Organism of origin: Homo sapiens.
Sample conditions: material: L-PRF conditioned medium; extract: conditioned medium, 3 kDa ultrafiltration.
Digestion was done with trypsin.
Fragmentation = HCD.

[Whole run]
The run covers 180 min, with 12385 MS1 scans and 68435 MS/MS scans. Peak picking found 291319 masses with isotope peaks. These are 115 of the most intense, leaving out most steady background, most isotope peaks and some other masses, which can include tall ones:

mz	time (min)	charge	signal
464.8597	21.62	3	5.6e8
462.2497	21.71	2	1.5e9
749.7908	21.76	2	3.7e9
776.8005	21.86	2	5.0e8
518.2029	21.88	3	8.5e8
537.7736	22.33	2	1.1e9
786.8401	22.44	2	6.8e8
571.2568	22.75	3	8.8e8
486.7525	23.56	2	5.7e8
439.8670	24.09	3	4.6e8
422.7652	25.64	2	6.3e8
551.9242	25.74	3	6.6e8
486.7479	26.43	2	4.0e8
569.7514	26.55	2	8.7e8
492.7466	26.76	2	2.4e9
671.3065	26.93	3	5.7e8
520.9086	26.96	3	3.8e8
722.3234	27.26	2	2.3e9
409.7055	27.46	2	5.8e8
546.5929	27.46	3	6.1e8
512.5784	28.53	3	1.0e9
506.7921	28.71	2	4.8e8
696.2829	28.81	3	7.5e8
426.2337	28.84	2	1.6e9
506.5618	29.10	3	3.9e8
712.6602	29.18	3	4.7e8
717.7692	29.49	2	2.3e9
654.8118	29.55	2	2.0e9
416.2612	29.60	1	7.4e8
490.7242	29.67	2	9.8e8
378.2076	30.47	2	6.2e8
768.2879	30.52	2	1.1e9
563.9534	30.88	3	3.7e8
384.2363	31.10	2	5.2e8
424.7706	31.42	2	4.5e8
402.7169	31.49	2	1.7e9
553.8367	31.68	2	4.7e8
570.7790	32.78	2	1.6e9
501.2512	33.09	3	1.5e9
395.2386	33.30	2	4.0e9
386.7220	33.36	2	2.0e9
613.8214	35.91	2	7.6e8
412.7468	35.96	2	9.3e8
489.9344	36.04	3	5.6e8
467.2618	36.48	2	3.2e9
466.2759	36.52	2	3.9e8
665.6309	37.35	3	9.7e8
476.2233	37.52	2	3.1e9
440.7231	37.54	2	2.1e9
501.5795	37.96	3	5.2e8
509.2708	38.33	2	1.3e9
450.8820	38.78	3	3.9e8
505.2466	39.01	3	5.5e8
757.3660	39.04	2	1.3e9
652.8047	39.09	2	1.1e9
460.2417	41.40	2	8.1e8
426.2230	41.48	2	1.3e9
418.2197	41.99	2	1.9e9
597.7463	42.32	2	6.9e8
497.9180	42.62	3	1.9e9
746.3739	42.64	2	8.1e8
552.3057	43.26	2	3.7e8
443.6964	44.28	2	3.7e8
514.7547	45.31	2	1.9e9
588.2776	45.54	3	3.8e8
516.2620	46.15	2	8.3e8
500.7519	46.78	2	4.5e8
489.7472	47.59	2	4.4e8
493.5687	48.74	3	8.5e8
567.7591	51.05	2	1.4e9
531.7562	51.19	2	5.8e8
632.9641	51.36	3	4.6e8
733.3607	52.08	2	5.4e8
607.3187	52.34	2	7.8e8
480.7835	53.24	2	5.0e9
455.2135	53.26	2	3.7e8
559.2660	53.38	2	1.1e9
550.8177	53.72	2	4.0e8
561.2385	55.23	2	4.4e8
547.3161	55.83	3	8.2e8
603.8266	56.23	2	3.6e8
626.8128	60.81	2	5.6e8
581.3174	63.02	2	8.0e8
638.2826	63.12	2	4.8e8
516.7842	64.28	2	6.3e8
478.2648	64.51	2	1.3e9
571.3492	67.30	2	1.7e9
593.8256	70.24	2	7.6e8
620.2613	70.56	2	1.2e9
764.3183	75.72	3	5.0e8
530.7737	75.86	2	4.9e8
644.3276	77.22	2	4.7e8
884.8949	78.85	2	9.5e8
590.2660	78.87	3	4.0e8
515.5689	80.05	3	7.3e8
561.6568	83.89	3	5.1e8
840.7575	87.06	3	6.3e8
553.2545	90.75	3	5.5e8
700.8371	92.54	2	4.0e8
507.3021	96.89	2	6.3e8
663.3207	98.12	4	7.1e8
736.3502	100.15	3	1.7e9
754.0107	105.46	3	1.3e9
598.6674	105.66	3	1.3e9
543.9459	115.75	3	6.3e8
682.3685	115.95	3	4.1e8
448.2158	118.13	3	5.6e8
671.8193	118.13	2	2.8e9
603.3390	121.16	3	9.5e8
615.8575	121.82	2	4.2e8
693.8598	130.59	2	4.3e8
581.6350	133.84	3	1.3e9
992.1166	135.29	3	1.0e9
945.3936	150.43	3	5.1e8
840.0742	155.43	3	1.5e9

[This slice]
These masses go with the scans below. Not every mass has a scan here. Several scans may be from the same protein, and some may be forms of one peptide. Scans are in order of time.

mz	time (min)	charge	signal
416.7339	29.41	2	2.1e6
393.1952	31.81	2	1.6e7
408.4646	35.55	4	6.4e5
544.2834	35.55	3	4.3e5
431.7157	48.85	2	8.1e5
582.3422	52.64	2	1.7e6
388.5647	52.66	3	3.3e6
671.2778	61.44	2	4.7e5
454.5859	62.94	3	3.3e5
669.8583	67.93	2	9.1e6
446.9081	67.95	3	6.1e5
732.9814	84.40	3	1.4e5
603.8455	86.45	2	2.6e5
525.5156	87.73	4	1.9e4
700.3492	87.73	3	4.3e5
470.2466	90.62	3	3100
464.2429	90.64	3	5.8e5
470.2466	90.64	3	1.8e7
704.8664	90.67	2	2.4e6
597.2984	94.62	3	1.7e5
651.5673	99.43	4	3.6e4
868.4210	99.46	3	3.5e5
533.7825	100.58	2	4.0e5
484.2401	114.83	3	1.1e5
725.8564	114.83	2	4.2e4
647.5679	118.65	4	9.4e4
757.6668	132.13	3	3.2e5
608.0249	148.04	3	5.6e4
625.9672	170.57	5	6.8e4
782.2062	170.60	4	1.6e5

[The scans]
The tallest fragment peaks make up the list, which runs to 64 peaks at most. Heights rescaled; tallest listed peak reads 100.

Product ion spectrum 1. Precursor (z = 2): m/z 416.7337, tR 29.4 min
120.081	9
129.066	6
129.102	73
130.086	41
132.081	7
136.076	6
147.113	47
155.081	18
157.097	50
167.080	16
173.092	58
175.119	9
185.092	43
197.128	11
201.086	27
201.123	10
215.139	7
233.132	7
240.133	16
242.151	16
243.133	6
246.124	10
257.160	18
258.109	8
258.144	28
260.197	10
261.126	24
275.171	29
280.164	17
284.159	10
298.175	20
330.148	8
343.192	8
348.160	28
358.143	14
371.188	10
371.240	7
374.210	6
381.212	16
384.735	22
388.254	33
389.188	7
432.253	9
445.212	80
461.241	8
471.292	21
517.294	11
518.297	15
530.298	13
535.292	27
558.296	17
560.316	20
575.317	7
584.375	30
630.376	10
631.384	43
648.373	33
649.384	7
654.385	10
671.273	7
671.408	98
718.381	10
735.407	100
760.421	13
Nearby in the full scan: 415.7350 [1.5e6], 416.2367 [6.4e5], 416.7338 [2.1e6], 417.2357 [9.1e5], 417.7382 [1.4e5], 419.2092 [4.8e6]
Fragment ions:
147.113	y1 +K
275.171	y2 +Q
388.254	y3 +I
535.292	y4 +M[Oxidation]
648.373	y5 +L
735.407	y6 +S
185.092	b2 +PS
298.175	b3 +L
445.212	b4 +M[Oxidation]
558.296	b5 +I
129.102	y1-H2O
130.086	y1-NH3
257.160	y2-H2O
258.144	y2-NH3
471.292	y4-CH4SO
584.375	y5-CH4SO
671.408	y6-CH4SO
718.381	y6-NH3
167.080	b2-H2O
280.164	b3-H2O
381.212	b4-CH4SO
157.097	a2
530.298	a5
384.735	precursor-CH4SO++
201.123	internal-SL
233.132	internal-LM[Oxidation]-CO
242.151	internal-IQ
261.126	internal-LM[Oxidation]
330.148	internal-SLM[Oxidation]-H2O
348.160	internal-SLM[Oxidation]
374.210	internal-LM[Oxidation]I
389.188	internal-M[Oxidation]IQ
461.241	internal-SLM[Oxidation]I
Candidate peptides: {"PSLM[Oxidation]IQK": "confident"}
Protein: Apolipoprotein B-100 (APOB, P04114)

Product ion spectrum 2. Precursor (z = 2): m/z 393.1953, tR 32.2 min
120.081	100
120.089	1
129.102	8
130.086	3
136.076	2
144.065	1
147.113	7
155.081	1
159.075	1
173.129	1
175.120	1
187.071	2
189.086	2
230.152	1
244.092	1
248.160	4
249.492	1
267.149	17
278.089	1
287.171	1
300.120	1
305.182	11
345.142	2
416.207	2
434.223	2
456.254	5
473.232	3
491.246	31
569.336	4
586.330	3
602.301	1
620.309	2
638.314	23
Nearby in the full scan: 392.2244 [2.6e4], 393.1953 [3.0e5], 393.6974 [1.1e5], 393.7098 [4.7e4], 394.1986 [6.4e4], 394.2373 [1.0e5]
Fragment ions:
147.113	y1 +K
248.160	y2 +T
305.182	y3 +G
434.223	y4 +E
491.246	y5 +G
638.314	y6 +F
129.102	y1-H2O
130.086	y1-NH3
230.152	y2-H2O
287.171	y3-H2O
473.232	y5-H2O
620.309	y6-H2O
267.149	a2
159.075	internal-GT
187.071	internal-GE
244.092	internal-GEG
345.142	internal-GEGT
120.081	Imm-F
Candidate peptides: {"FFGEGTK": "confident"}
Protein: Apolipoprotein B-100 (APOB, P04114)

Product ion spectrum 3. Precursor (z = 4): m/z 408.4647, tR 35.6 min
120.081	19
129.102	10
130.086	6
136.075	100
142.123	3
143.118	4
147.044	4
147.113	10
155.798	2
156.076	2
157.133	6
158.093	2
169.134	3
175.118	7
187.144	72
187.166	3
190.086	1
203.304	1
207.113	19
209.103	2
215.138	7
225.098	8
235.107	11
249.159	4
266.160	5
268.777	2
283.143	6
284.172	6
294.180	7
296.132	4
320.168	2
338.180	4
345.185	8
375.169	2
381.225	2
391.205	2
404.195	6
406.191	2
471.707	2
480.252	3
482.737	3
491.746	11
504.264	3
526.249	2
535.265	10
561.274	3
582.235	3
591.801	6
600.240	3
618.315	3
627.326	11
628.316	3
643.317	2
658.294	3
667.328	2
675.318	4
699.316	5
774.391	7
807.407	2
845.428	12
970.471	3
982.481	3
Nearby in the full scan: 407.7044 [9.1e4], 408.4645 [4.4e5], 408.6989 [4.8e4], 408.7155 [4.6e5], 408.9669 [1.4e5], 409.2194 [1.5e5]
Fragment ions:
147.113	y1 +K
284.172	y2 +H
561.274	y4 +NY
675.318	y5 +N
774.391	y6 +V
845.428	y7 +A
982.481	y8 +H
491.746	y8++
535.265	y9++ +S
591.801	y10++ +L
627.326	y11++ +A
215.138	b2 +TL
129.102	y1-H2O
130.086	y1-NH3
266.160	y2-H2O
658.294	y5-NH3
526.249	y9-H2O++
618.315	y11-H2O++
187.144	a2
207.113	internal-YA-CO
209.103	internal-HA
225.098	internal-SH
235.107	internal-YA
338.180	internal-LSH
136.075	Imm-Y
Candidate peptides: {"TLYALSHAVNNYHK": "confident"}
Protein: Apolipoprotein B-100 (APOB, P04114)

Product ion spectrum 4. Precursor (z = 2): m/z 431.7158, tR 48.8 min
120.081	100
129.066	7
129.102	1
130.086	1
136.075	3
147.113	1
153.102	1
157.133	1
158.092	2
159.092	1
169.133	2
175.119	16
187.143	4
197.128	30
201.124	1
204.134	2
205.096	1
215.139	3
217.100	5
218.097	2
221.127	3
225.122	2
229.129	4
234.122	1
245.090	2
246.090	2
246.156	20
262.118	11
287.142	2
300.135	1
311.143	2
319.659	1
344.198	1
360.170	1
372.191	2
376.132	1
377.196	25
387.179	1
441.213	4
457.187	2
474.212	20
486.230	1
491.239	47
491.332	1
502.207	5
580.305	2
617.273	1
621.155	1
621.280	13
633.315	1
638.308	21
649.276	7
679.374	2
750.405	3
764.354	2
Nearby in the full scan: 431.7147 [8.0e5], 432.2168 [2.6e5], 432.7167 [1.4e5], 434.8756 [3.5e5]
Fragment ions:
175.119	y1 +R
246.156	y2 +A
377.196	y3 +M
491.239	y4 +N
638.308	y5 +F
319.659	y5++
225.122	b2 +[Glu->pyro-Glu]-EI
372.191	b3 +F
486.230	b4 +N
617.273	b5 +M
158.092	y1-NH3
229.129	y2-NH3
360.170	y3-NH3
474.212	y4-NH3
621.280	y5-NH3
311.143	y5-NH3++
197.128	a2
344.198	a3
218.097	internal-NM-CO
234.122	internal-FN-CO
246.090	internal-NM
262.118	internal-FN
120.081	Imm-F
Candidate peptides: {"[Glu->pyro-Glu]-EIFNMAR": "leaning"}
Protein: Apolipoprotein B-100 (APOB, P04114), if the peptide is right

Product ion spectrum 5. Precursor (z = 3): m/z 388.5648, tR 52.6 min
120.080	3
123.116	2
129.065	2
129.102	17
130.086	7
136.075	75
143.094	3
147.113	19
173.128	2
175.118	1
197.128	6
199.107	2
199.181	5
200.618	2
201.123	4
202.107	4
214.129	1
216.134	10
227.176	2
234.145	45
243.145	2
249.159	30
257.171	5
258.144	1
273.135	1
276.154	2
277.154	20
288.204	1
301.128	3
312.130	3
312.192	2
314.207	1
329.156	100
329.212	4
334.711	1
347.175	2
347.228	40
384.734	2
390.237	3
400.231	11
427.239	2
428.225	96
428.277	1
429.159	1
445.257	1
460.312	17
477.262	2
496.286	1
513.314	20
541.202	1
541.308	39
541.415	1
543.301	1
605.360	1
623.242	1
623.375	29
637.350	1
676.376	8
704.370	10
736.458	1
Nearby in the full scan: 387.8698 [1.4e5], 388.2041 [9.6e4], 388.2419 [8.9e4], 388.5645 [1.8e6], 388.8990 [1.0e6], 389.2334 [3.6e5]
Fragment ions:
147.113	y1 +K
234.145	y2 +S
347.228	y3 +L
460.312	y4 +I
623.375	y5 +Y
312.192	y5++
736.458	y6 +I
214.129	b2 +RG
329.156	b3 +D
428.225	b4 +V
541.308	b5 +I
704.370	b6 +Y
129.102	y1-H2O
130.086	y1-NH3
216.134	y2-H2O
605.360	y5-H2O
312.130	b3-NH3
400.231	b7-H2O++
513.314	a5
676.376	a6
173.128	internal-LS-CO
199.181	internal-IL-CO
201.123	internal-LS
227.176	internal-IL
249.159	internal-IY-CO
277.154	internal-IY
314.207	internal-ILS
390.237	internal-IYI
136.075	Imm-Y
Candidate peptides: {"RGDVIYILSK": "confident"}
Protein: Src kinase-associated phosphoprotein 2 (SKAP2, O75563)

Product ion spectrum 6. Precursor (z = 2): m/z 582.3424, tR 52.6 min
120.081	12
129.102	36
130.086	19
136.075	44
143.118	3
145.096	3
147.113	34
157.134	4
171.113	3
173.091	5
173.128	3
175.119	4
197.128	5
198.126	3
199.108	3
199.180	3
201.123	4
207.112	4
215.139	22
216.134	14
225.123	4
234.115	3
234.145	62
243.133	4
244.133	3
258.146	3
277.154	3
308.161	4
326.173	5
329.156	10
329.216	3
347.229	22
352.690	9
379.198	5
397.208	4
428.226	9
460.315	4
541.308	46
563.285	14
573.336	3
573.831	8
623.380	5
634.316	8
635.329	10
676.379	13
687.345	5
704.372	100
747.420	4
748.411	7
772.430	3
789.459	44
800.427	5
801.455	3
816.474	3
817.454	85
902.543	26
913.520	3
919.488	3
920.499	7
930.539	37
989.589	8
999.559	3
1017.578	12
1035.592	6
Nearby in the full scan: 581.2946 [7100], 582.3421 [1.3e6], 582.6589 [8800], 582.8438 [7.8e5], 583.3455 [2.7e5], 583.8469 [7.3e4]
Same neutral mass as scan 5, at another charge and at about the same time. The peaks in common include that scan's b4, b5, b6, y1, y2, y3, y4 and y5.
Fragment ions:
147.113	y1 +K
234.145	y2 +S
347.229	y3 +L
460.315	y4 +I
623.380	y5 +Y
329.156	b3 +RGD
428.226	b4 +V
541.308	b5 +I
704.372	b6 +Y
352.690	b6++
817.454	b7 +I
930.539	b8 +L
1017.578	b9 +S
129.102	y1-H2O
130.086	y1-NH3
216.134	y2-H2O
329.216	y3-H2O
687.345	b6-NH3
800.427	b7-NH3
913.520	b8-NH3
999.559	b9-H2O
676.379	a6
789.459	a7
902.543	a8
573.336	precursor-H2O++
573.831	precursor-NH3++
173.128	internal-LS-CO
201.123	internal-LS
277.154	internal-IY
136.075	Imm-Y
Candidate peptides: {"RGDVIYILSK": "confident"}
Protein: Src kinase-associated phosphoprotein 2 (SKAP2, O75563)

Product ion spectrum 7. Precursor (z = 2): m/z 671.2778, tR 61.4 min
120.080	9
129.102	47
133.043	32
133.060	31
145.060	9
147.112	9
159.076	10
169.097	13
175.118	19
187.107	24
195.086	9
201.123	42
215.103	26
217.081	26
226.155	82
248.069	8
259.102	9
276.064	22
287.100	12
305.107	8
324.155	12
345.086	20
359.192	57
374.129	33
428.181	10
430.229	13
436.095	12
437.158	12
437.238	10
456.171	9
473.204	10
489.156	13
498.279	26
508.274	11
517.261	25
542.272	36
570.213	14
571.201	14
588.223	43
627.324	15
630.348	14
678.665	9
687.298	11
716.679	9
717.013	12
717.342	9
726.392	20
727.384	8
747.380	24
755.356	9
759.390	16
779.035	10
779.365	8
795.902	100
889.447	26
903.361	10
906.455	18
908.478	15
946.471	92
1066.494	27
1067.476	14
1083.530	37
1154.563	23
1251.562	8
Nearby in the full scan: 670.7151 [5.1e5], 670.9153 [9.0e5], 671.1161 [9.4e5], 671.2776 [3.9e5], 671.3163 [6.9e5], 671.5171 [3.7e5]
Fragment ions:
147.112	y1 +K
359.192	y3 +PD
430.229	y4 +A
517.261	y5 +S
630.348	y6 +I
759.390	y7 +E
906.455	y8 +F
1066.494	y9 +C[Carbamidomethyl]
276.064	b2 +DC[Carbamidomethyl]
436.095	b3 +C[Carbamidomethyl]
129.102	y1-H2O
248.069	a2
120.080	Imm-F
133.043	Imm-C(cam)
Candidate peptides: {"DC[Carbamidomethyl]C[Carbamidomethyl]FEISAPDK": "confident"}
Protein: Src kinase-associated phosphoprotein 2 (SKAP2, O75563)

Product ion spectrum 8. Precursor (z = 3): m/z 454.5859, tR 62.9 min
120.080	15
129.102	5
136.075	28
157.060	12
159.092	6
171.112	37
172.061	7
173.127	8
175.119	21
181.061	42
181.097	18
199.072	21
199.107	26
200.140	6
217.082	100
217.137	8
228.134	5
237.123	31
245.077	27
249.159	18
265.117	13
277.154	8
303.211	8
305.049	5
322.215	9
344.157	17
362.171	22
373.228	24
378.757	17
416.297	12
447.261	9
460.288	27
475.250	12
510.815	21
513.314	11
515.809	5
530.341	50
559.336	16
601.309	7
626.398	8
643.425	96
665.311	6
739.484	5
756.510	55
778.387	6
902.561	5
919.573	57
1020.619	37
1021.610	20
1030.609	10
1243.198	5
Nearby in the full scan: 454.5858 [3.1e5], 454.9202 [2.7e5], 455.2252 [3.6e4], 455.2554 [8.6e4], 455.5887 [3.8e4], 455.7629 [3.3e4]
Fragment ions:
175.119	y1 +R
303.211	y2 +K
416.297	y3 +I
530.341	y4 +N
643.425	y5 +L
322.215	y5++
756.510	y6 +I
378.757	y6++
919.573	y7 +Y
460.288	y7++
1020.619	y8 +T
510.815	y8++
559.336	y9++ +P
373.228	y9+++
245.077	b2 +DE
200.140	y3-NH3++
513.314	y4-NH3
626.398	y5-NH3
739.484	y6-NH3
217.082	a2
171.112	internal-PT-CO
181.097	internal-PT-H2O
199.107	internal-PT
228.134	internal-LN
237.123	internal-TY-CO
249.159	internal-YI-CO
265.117	internal-TY
277.154	internal-YI
344.157	internal-PTY-H2O
362.171	internal-PTY
136.075	Imm-Y
Candidate peptides: {"DEPTYILNIKR": "confident"}
Protein: Apolipoprotein B-100 (APOB, P04114)

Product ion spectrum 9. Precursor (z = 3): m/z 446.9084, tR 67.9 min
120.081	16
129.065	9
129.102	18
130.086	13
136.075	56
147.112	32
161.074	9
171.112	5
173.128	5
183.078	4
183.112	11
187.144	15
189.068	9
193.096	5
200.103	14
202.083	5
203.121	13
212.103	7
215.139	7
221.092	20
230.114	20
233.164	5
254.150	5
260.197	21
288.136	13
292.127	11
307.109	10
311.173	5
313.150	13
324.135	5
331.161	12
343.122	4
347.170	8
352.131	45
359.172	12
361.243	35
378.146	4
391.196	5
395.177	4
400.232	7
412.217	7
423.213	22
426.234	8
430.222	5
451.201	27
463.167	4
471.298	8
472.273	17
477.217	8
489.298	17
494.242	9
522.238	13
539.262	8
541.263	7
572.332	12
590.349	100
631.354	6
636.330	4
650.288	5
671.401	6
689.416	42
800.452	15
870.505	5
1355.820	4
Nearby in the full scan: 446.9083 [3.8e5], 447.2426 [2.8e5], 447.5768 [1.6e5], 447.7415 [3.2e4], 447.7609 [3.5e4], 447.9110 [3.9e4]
Fragment ions:
147.112	y1 +K
260.197	y2 +L
361.243	y3 +T
489.298	y4 +Q
590.349	y5 +T
689.416	y6 +V
221.092	b2 +YG
352.131	b3 +M
451.201	b4 +V
522.238	b5 +A
650.288	b6 +Q
129.102	y1-H2O
130.086	y1-NH3
471.298	y4-H2O
472.273	y4-NH3
572.332	y5-H2O
671.401	y6-H2O
800.452	y7-NH3
400.232	y7-H2O++
870.505	y8-H2O
193.096	a2
324.135	a3
494.242	a5
161.074	internal-GM-CO
171.112	internal-VA
187.144	internal-TL-CO
189.068	internal-GM
200.103	internal-AQ
212.103	internal-TQ-H2O
215.139	internal-TL
230.114	internal-TQ
288.136	internal-GMV
313.150	internal-TQT-H2O
331.161	internal-TQT
359.172	internal-GMVA
136.075	Imm-Y
Candidate peptides: {"YGMVAQVTQTLK": "confident"}
Protein: Apolipoprotein B-100 (APOB, P04114)

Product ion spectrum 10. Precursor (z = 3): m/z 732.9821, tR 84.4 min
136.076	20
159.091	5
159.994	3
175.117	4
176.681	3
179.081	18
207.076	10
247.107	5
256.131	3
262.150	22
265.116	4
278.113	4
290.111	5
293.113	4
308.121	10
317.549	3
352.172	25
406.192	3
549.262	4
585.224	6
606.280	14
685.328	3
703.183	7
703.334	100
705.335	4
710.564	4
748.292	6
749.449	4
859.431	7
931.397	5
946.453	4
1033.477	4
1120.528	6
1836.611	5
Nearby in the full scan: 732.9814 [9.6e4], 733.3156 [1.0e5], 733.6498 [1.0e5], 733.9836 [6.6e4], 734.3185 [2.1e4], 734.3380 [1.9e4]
Fragment ions:
175.117	y1 +R
262.150	y2 +S
549.262	y5 +TAD
606.280	y6 +G
703.334	y7 +P
352.172	y7++
859.431	y9 +GV
946.453	y10 +S
1033.477	y11 +S
1120.528	y12 +S
207.076	b1 +[Carbamyl]-Y
308.121	b2 +T
585.224	b4 +YN
748.292	b5 +Y
685.328	y7-H2O
290.111	b2-H2O
179.081	a1
247.107	internal-TY-H2O
265.116	internal-TY
278.113	internal-YN
293.113	internal-YE
136.076	Imm-Y
Candidate peptides: {"[Carbamyl]-YTYNYEAESSSGVPGTADSR": "fairly confident"}
Protein: Apolipoprotein B-100 (APOB, P04114)

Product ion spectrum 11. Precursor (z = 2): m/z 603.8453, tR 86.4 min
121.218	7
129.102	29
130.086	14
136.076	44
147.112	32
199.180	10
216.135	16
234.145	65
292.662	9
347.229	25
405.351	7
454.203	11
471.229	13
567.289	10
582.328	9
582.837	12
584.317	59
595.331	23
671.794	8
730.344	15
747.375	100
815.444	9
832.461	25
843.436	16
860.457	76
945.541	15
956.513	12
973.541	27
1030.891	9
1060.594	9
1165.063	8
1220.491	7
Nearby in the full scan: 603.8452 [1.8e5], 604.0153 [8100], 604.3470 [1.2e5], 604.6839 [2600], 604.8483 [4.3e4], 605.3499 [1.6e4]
Against scan 5, the neutral mass is about 43.00 Da heavier. The peaks in common include scan 5's y1, y2 and y3. Shifted by that mass: scan 5's b4 to 471.229, b5 to 584.317, b6 to 747.375.
Fragment ions:
147.112	y1 +K
234.145	y2 +S
347.229	y3 +L
471.229	b4
584.317	b5 +I
292.662	b5++
747.375	b6 +Y
860.457	b7 +I
973.541	b8 +L
1060.594	b9 +S
129.102	y1-H2O
130.086	y1-NH3
216.135	y2-H2O
454.203	b4-NH3
567.289	b5-NH3
730.344	b6-NH3
843.436	b7-NH3
956.513	b8-NH3
832.461	a7
595.331	precursor-NH3++
136.076	Imm-Y
Candidate peptides: {"[Carbamyl]-RGDVIYILSK": "leaning"}
Protein: Src kinase-associated phosphoprotein 2 (SKAP2, O75563), if the peptide is right

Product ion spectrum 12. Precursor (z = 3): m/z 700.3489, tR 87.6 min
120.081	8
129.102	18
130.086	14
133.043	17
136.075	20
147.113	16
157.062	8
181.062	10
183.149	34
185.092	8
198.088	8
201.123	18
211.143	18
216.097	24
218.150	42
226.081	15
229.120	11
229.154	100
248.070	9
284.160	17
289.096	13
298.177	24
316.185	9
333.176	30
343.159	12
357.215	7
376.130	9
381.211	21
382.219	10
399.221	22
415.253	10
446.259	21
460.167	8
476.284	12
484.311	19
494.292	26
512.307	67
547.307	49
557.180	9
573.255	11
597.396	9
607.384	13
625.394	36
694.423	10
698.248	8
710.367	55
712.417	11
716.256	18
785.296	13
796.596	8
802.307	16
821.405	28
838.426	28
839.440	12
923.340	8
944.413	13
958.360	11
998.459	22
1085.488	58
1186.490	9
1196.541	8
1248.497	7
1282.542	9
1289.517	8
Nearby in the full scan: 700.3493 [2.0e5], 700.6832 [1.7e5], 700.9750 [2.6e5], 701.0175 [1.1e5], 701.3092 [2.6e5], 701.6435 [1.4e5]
Fragment ions:
147.113	y1 +K
218.150	y2 +A
333.176	y3 +D
446.259	y4 +L
547.307	y5 +T
710.367	y6 +Y
838.426	y7 +Q
998.459	y8 +C[Carbamidomethyl]
1085.488	y9 +S
211.143	b2 +PL
298.177	b3 +S
399.221	b4 +T
512.307	b5 +L
625.394	b6 +I
712.417	b7 +S
129.102	y1-H2O
130.086	y1-NH3
201.123	y2-NH3
821.405	y7-NH3
381.211	b4-H2O
494.292	b5-H2O
607.384	b6-H2O
183.149	a2
484.311	a5
597.396	a6
198.088	internal-SQ-H2O
216.097	internal-SQ
248.070	internal-SC[Carbamidomethyl]
289.096	internal-C[Carbamidomethyl]Q
376.130	internal-QSC[Carbamidomethyl]
415.253	internal-LSTL
133.043	Imm-C(cam)
136.075	Imm-Y
Candidate peptides: {"PLSTLISSSQSC[Carbamidomethyl]QYTLDAK": "confident"}
Protein: Apolipoprotein B-100 (APOB, P04114)

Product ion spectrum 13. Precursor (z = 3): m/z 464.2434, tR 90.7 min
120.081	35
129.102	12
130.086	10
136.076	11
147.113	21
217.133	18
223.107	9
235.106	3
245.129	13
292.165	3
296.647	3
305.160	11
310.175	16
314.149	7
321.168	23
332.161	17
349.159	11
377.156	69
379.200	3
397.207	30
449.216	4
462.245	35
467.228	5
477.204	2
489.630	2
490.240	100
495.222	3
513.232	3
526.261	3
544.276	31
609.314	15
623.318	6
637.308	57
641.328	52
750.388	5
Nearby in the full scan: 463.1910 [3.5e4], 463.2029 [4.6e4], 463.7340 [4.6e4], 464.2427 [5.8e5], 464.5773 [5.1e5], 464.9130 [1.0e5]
Fragment ions:
147.113	y1 +K
310.175	y2 +Y
397.207	y3 +S
544.276	y4 +F
641.328	y5 +P
321.168	y5++
377.156	b3 +[Glu->pyro-Glu]-EQH
490.240	b4 +L
637.308	b5 +F
750.388	b6 +L
129.102	y1-H2O
130.086	y1-NH3
292.165	y2-H2O
379.200	y3-H2O
526.261	y4-H2O
623.318	y5-H2O
349.159	a3
462.245	a4
609.314	a5
217.133	internal-PF-CO
235.106	internal-FS
245.129	internal-PF
314.149	internal-PFS-H2O
332.161	internal-PFS
495.222	internal-PFSY
120.081	Imm-F
136.076	Imm-Y
Candidate peptides: {"[Glu->pyro-Glu]-EQHLFLPFSYK": "leaning"}
Protein: Apolipoprotein B-100 (APOB, P04114), if the peptide is right

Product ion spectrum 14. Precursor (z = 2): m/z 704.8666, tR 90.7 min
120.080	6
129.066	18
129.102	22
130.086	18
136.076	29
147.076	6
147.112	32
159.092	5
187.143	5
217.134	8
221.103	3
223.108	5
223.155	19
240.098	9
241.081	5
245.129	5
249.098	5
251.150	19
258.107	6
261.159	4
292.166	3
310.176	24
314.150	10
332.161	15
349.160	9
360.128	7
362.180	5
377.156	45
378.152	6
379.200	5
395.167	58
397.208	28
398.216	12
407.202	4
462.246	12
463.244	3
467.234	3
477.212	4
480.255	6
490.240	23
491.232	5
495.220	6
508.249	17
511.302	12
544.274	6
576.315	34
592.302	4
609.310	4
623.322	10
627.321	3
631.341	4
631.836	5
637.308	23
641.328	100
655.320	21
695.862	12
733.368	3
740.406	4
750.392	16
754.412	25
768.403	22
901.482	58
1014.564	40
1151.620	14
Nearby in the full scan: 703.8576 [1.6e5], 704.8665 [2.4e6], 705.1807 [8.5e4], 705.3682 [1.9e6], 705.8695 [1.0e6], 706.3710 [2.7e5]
Fragment ions:
147.112	y1 +K
310.176	y2 +Y
397.208	y3 +S
544.274	y4 +F
641.328	y5 +P
754.412	y6 +L
901.482	y7 +F
1014.564	y8 +L
1151.620	y9 +H
576.315	y9++
258.107	b2 +EQ
395.167	b3 +H
508.249	b4 +L
655.320	b5 +F
768.403	b6 +L
129.102	y1-H2O
130.086	y1-NH3
292.166	y2-H2O
379.200	y3-H2O
623.322	y5-H2O
631.341	y10-H2O++
631.836	y10-NH3++
240.098	b2-H2O
241.081	b2-NH3
377.156	b3-H2O
490.240	b4-H2O
637.308	b5-H2O
750.392	b6-H2O
480.255	a4
627.321	a5
740.406	a6
695.862	precursor-H2O++
217.134	internal-PF-CO
223.155	internal-HL-CO
245.129	internal-PF
251.150	internal-HL
261.159	internal-LF
314.150	internal-PFS-H2O
332.161	internal-PFS
398.216	internal-HLF
495.220	internal-PFSY
511.302	internal-HLFL
120.080	Imm-F
136.076	Imm-Y
Candidate peptides: {"EQHLFLPFSYK": "confident"}
Protein: Apolipoprotein B-100 (APOB, P04114)

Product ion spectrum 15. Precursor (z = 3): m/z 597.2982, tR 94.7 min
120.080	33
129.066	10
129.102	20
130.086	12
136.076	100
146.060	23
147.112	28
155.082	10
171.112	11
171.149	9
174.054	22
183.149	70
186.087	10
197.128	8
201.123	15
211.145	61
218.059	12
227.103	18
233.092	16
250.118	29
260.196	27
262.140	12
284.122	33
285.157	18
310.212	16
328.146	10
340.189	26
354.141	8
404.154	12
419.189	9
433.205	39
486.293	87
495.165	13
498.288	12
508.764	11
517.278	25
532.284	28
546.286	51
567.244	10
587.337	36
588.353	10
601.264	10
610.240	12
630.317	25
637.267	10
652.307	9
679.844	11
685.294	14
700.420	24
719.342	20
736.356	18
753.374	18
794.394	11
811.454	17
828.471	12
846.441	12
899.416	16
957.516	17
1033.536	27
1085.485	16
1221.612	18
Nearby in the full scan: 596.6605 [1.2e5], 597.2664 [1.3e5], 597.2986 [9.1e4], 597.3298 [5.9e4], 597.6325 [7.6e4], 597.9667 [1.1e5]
Fragment ions:
147.112	y1 +K
260.196	y2 +L
486.293	y4 +PE
587.337	y5 +T
700.420	y6 +L
828.471	y7 +Q
957.516	y8 +E
753.374	y13++
171.112	b2 +IG
285.157	b3 +N
601.264	b6 +MGQ
129.102	y1-H2O
130.086	y1-NH3
811.454	y7-NH3
685.294	b7-NH3
328.146	internal-TPE
Candidate peptides: {"IGNMGQTMEQLTPELK": "confident"}
Protein: Apolipoprotein B-100 (APOB, P04114)

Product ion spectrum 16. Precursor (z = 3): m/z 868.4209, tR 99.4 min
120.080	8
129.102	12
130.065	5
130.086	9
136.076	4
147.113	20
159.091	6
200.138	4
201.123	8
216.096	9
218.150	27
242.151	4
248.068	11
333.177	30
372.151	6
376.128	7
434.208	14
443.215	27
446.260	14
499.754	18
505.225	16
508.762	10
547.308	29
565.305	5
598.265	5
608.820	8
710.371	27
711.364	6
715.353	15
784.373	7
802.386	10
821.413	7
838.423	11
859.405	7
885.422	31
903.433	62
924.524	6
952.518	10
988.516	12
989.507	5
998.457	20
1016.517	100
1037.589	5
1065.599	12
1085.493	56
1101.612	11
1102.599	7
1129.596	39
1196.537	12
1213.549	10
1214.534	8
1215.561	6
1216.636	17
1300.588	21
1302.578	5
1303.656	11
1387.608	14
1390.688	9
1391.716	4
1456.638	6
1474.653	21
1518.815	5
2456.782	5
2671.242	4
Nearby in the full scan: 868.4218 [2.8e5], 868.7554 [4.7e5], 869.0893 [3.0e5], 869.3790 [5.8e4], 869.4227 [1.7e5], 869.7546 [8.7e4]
Compared with scan 12, this peptide measures about 504.22 Da heavier. Shared peaks include that scan's y2, y3, y4, y5, y6, y7, y8 and y9. Moved by the same mass: scan 12's b2 to 715.353 (b6 here), b3 to 802.386 (b7 here), b4 to 903.433 (b8 here), b5 to 1016.517 (b9 here), b6 to 1129.596 (b10 here).
Fragment ions:
147.113	y1 +K
218.150	y2 +A
333.177	y3 +D
446.260	y4 +L
547.308	y5 +T
710.371	y6 +Y
838.423	y7 +Q
998.457	y8 +C[Carbamidomethyl]
1085.493	y9 +S
1213.549	y10 +Q
1300.588	y11 +S
1387.608	y12 +S
1474.653	y13 +S
248.068	b2 +[Carbamyl]-GM[Oxidation]
715.353	b6
802.386	b7 +S
903.433	b8 +T
1016.517	b9 +L
508.762	b9++
1129.596	b10 +I
565.305	b10++
1216.636	b11 +S
608.820	b11++
1303.656	b12 +S
1390.688	b13 +S
129.102	y1-H2O
130.086	y1-NH3
200.138	y2-H2O
201.123	y2-NH3
1456.638	y13-H2O
784.373	b7-H2O
885.422	b8-H2O
443.215	b8-H2O++
952.518	b9-CH4SO
499.754	b9-H2O++
1065.599	b10-CH4SO
988.516	a9
1101.612	a10
216.096	internal-SQ
376.128	internal-QSC[Carbamidomethyl]
136.076	Imm-Y
Candidate peptides: {"[Carbamyl]-GM[Oxidation]TRPLSTLISSSQSC[Carbamidomethyl]QYTLDAK": "fairly confident"}
Protein: Apolipoprotein B-100 (APOB, P04114)

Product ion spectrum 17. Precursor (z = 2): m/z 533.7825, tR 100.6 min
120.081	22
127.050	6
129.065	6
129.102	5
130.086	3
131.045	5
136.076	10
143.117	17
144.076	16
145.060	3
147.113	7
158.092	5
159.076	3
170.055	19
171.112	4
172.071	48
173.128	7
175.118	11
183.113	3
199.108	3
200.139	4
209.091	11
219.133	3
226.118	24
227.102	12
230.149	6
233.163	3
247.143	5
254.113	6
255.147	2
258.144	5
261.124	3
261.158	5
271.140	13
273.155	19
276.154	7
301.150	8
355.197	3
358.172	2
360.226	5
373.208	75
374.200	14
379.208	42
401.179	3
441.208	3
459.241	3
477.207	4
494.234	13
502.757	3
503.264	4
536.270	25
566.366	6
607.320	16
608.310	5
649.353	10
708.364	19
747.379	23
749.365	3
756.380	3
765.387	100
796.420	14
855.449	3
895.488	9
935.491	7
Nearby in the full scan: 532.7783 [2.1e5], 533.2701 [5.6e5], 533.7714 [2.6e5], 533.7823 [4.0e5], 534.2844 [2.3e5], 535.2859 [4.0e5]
Fragment ions:
147.113	y1 +K
276.154	y2 +E
373.208	y3 +P
536.270	y4 +Y
649.353	y5 +L
796.420	y6 +F
895.488	y7 +V
172.071	b1 +[Carbamyl]-Q
271.140	b2 +V
129.102	y1-H2O
130.086	y1-NH3
258.144	y2-H2O
355.197	y3-H2O
254.113	b2-NH3
401.179	b3-NH3
144.076	a1
360.226	internal-VFL
120.081	Imm-F
136.076	Imm-Y
Candidate peptides: {"[Carbamyl]-QVFLYPEK": "fairly confident"}
Protein: Apolipoprotein B-100 (APOB, P04114)

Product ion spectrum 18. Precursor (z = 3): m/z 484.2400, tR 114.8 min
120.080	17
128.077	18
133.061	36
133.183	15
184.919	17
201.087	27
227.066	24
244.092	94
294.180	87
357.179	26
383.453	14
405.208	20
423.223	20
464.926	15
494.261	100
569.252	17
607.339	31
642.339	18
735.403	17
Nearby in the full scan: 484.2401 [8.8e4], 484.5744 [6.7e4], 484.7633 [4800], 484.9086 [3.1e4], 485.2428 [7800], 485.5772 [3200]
Fragment ions:
294.180	y2 +FK
423.223	y3 +E
494.261	y4 +A
607.339	y5 +I
735.403	y6 +Q
244.092	b2 +DQ
357.179	b3 +L
405.208	y3-H2O
227.066	b2-NH3
569.252	b5-H2O
201.087	internal-AE
120.080	Imm-F
Candidate peptides: {"DQLTEEQIAEFK": "confident"}
Protein: Calmodulin-1 (CALM1, P0DP23)

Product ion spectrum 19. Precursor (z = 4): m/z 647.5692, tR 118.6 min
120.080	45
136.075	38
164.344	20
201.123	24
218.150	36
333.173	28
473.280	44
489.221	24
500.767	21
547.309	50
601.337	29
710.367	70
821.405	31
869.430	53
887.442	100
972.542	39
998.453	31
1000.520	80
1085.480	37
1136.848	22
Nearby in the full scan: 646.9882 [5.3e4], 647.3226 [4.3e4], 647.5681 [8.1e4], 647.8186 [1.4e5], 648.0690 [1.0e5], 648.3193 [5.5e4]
Fragment ions:
218.150	y2 +AK
333.173	y3 +D
547.309	y5 +TL
710.367	y6 +Y
998.453	y8 +C[Carbamidomethyl]Q
1085.480	y9 +S
489.221	b4
887.442	b8
1000.520	b9 +L
500.767	b9++
201.123	y2-NH3
821.405	y7-NH3
869.430	b8-H2O
136.075	Imm-Y
Candidate peptides: {"[Carbamyl]-GMTRPLSTLISSSQSC[Carbamidomethyl]QYTLDAK": "tentative"}
Protein: Apolipoprotein B-100 (APOB, P04114), if the peptide is right

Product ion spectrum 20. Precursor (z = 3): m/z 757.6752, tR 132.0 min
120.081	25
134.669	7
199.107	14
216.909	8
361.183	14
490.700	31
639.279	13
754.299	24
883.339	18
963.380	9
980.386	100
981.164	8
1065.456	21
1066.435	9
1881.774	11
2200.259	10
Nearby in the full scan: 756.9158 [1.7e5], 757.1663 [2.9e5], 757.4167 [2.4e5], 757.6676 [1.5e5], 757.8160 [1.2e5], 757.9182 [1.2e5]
Fragment ions:
361.183	y2 +E[Carbamidomethyl]R
639.279	y4 +YD
754.299	y5 +D
883.339	y6 +E
980.386	y7 +P
490.700	y7++
1065.456	b9
963.380	y7-NH3
120.081	Imm-F
Candidate peptides: {"FVLQDMESDIIPEDYDE[Carbamidomethyl]R": "tentative"}
Protein: Src kinase-associated phosphoprotein 2 (SKAP2, O75563), if the peptide is right

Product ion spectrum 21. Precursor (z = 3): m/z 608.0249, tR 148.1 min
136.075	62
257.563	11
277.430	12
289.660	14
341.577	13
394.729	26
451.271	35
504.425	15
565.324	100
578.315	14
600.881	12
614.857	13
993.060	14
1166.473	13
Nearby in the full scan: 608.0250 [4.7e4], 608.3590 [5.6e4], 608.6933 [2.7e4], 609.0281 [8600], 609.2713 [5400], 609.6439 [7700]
Fragment ions:
578.315	b5
289.660	b5++
394.729	b7++ +PL
451.271	b8++ +L
565.324	b10++ +ID
614.857	b11++ +V
136.075	Imm-Y
Candidate peptides: {"RVHANPLLIDVVTYLV": "fairly confident"}
Protein: Apolipoprotein B-100 (APOB, P04114)

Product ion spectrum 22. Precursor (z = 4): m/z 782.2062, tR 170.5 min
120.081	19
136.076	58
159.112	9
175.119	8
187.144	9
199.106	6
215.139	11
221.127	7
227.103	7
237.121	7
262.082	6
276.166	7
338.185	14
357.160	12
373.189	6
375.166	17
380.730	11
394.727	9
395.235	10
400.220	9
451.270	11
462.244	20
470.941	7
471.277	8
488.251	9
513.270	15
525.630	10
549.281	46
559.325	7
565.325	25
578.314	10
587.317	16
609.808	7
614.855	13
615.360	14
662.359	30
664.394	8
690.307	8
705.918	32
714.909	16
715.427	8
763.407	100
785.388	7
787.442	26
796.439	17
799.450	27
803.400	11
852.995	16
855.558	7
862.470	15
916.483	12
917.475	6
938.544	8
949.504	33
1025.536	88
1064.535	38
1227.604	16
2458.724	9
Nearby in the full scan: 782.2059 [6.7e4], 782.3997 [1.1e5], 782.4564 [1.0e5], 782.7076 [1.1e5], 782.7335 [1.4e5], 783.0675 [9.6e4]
Compared with scan 21, the neutral mass is about 1303.74 Da heavier. The peaks in common include scan 21's b5, b7++, b8++, b10++ and b11++.
Fragment ions:
175.119	y1 +R
615.360	y5
799.450	y7 +PS
400.220	y7++
1025.536	y9 +PE
513.270	y9++
578.314	b5
338.185	b6++ +P
394.727	b7++ +L
451.270	b8++ +L
565.325	b10++ +ID
614.855	b11++ +V
664.394	b12++ +V
714.909	b13++ +T
796.439	b14++ +Y
852.995	b15++ +L
120.081	b2-NH3++
705.918	b13-H2O++
787.442	b14-H2O++
199.106	internal-PE-CO
227.103	internal-PE
136.076	Imm-Y
Candidate peptides: {"RVHANPLLIDVVTYLVALIPEPSAQQLR": "fairly confident"}
Protein: Apolipoprotein B-100 (APOB, P04114)
Likely also present: LTC[Carbamidomethyl]LVTDLTTYDSVTISWTR, charge 3, m/z 782.40; its peaks: b2 215.139, y2 276.166, b3 375.166, y3 462.244, b4 488.251, b5 587.317, y5 662.359, y6 763.407, y7 862.470, b8 916.483, y8 949.504, y9 1064.535

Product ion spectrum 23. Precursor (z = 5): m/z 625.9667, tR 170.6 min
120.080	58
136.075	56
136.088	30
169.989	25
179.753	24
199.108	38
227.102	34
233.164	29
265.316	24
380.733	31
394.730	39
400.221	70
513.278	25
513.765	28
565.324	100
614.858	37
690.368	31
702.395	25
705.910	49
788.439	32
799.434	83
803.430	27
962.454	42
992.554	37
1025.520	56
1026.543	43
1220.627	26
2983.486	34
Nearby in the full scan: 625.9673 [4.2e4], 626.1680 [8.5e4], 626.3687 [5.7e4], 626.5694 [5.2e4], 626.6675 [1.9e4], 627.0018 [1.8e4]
The same neutral mass as scan 22, at another charge and at about the same time. Recurring here: that scan's b7++, b10++, b11++, y7, y7++, y9 and y9++.
Fragment ions:
702.395	y6
799.434	y7 +P
400.221	y7++
1025.520	y9 +PE
513.278	y9++
788.439	b7
394.730	b7++
565.324	b10++ +LID
614.858	b11++ +V
120.080	b2-NH3++
705.910	b13-H2O++
199.108	internal-PE-CO
227.102	internal-PE
136.075	Imm-Y
Candidate peptides: {"RVHANPLLIDVVTYLVALIPEPSAQQLR": "tentative"}
Protein: Apolipoprotein B-100 (APOB, P04114), if the peptide is right

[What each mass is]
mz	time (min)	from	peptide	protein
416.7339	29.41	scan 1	PSLM[Oxidation]IQK	APOB
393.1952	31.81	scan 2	FFGEGTK	APOB
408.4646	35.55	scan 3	TLYALSHAVNNYHK	APOB
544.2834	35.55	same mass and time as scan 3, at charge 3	TLYALSHAVNNYHK	APOB
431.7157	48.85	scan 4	[Glu->pyro-Glu]-EIFNMAR (uncertain)	APOB, if the peptide is right
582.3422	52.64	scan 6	RGDVIYILSK	SKAP2
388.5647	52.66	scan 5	RGDVIYILSK	SKAP2
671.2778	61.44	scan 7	DC[Carbamidomethyl]C[Carbamidomethyl]FEISAPDK	SKAP2
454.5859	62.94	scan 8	DEPTYILNIKR	APOB
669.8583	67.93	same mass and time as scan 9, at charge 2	YGMVAQVTQTLK	APOB
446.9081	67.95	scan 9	YGMVAQVTQTLK	APOB
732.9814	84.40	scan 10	[Carbamyl]-YTYNYEAESSSGVPGTADSR	APOB
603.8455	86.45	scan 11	[Carbamyl]-RGDVIYILSK (uncertain)	SKAP2, if the peptide is right
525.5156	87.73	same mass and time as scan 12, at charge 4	PLSTLISSSQSC[Carbamidomethyl]QYTLDAK	APOB
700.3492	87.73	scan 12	PLSTLISSSQSC[Carbamidomethyl]QYTLDAK	APOB
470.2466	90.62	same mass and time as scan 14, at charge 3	EQHLFLPFSYK	APOB
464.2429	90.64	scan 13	[Glu->pyro-Glu]-EQHLFLPFSYK (uncertain)	APOB, if the peptide is right
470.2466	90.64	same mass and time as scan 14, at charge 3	EQHLFLPFSYK	APOB
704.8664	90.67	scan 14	EQHLFLPFSYK	APOB
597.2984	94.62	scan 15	IGNMGQTMEQLTPELK	APOB
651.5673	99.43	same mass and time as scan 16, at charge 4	[Carbamyl]-GM[Oxidation]TRPLSTLISSSQSC[Carbamidomethyl]QYTLDAK	APOB
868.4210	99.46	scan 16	[Carbamyl]-GM[Oxidation]TRPLSTLISSSQSC[Carbamidomethyl]QYTLDAK	APOB
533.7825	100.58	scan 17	[Carbamyl]-QVFLYPEK	APOB
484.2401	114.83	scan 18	DQLTEEQIAEFK	CALM1
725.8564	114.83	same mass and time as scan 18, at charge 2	DQLTEEQIAEFK	CALM1
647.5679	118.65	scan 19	[Carbamyl]-GMTRPLSTLISSSQSC[Carbamidomethyl]QYTLDAK (only a guess)	APOB, if the peptide is right
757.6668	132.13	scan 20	FVLQDMESDIIPEDYDE[Carbamidomethyl]R (only a guess)	SKAP2, if the peptide is right
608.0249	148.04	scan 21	RVHANPLLIDVVTYLV	APOB
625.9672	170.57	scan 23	RVHANPLLIDVVTYLVALIPEPSAQQLR (uncertain)	APOB, if the peptide is right
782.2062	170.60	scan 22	RVHANPLLIDVVTYLVALIPEPSAQQLR	APOB

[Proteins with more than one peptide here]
- Scans 1, 2, 3, 8, 9, 10, 12, 14, 15, 16, 17, 21 and 22: 13 peptides of Apolipoprotein B-100 (APOB, P04114). These scans cover residues 52-71, 140-158, 230-252, 263-273, 276-287, 298-304, 400-427, 441-454, 492-507 and 519-525 of its 4563 residues. Scans 4, 13, 19 and 23 may belong here too.
- Scans 5, 6 and 7: 2 peptides of Src kinase-associated phosphoprotein 2 (SKAP2, O75563). These scans cover residues 184-194 and 320-329 of its 359 residues. Scans 11 and 20 may belong here too.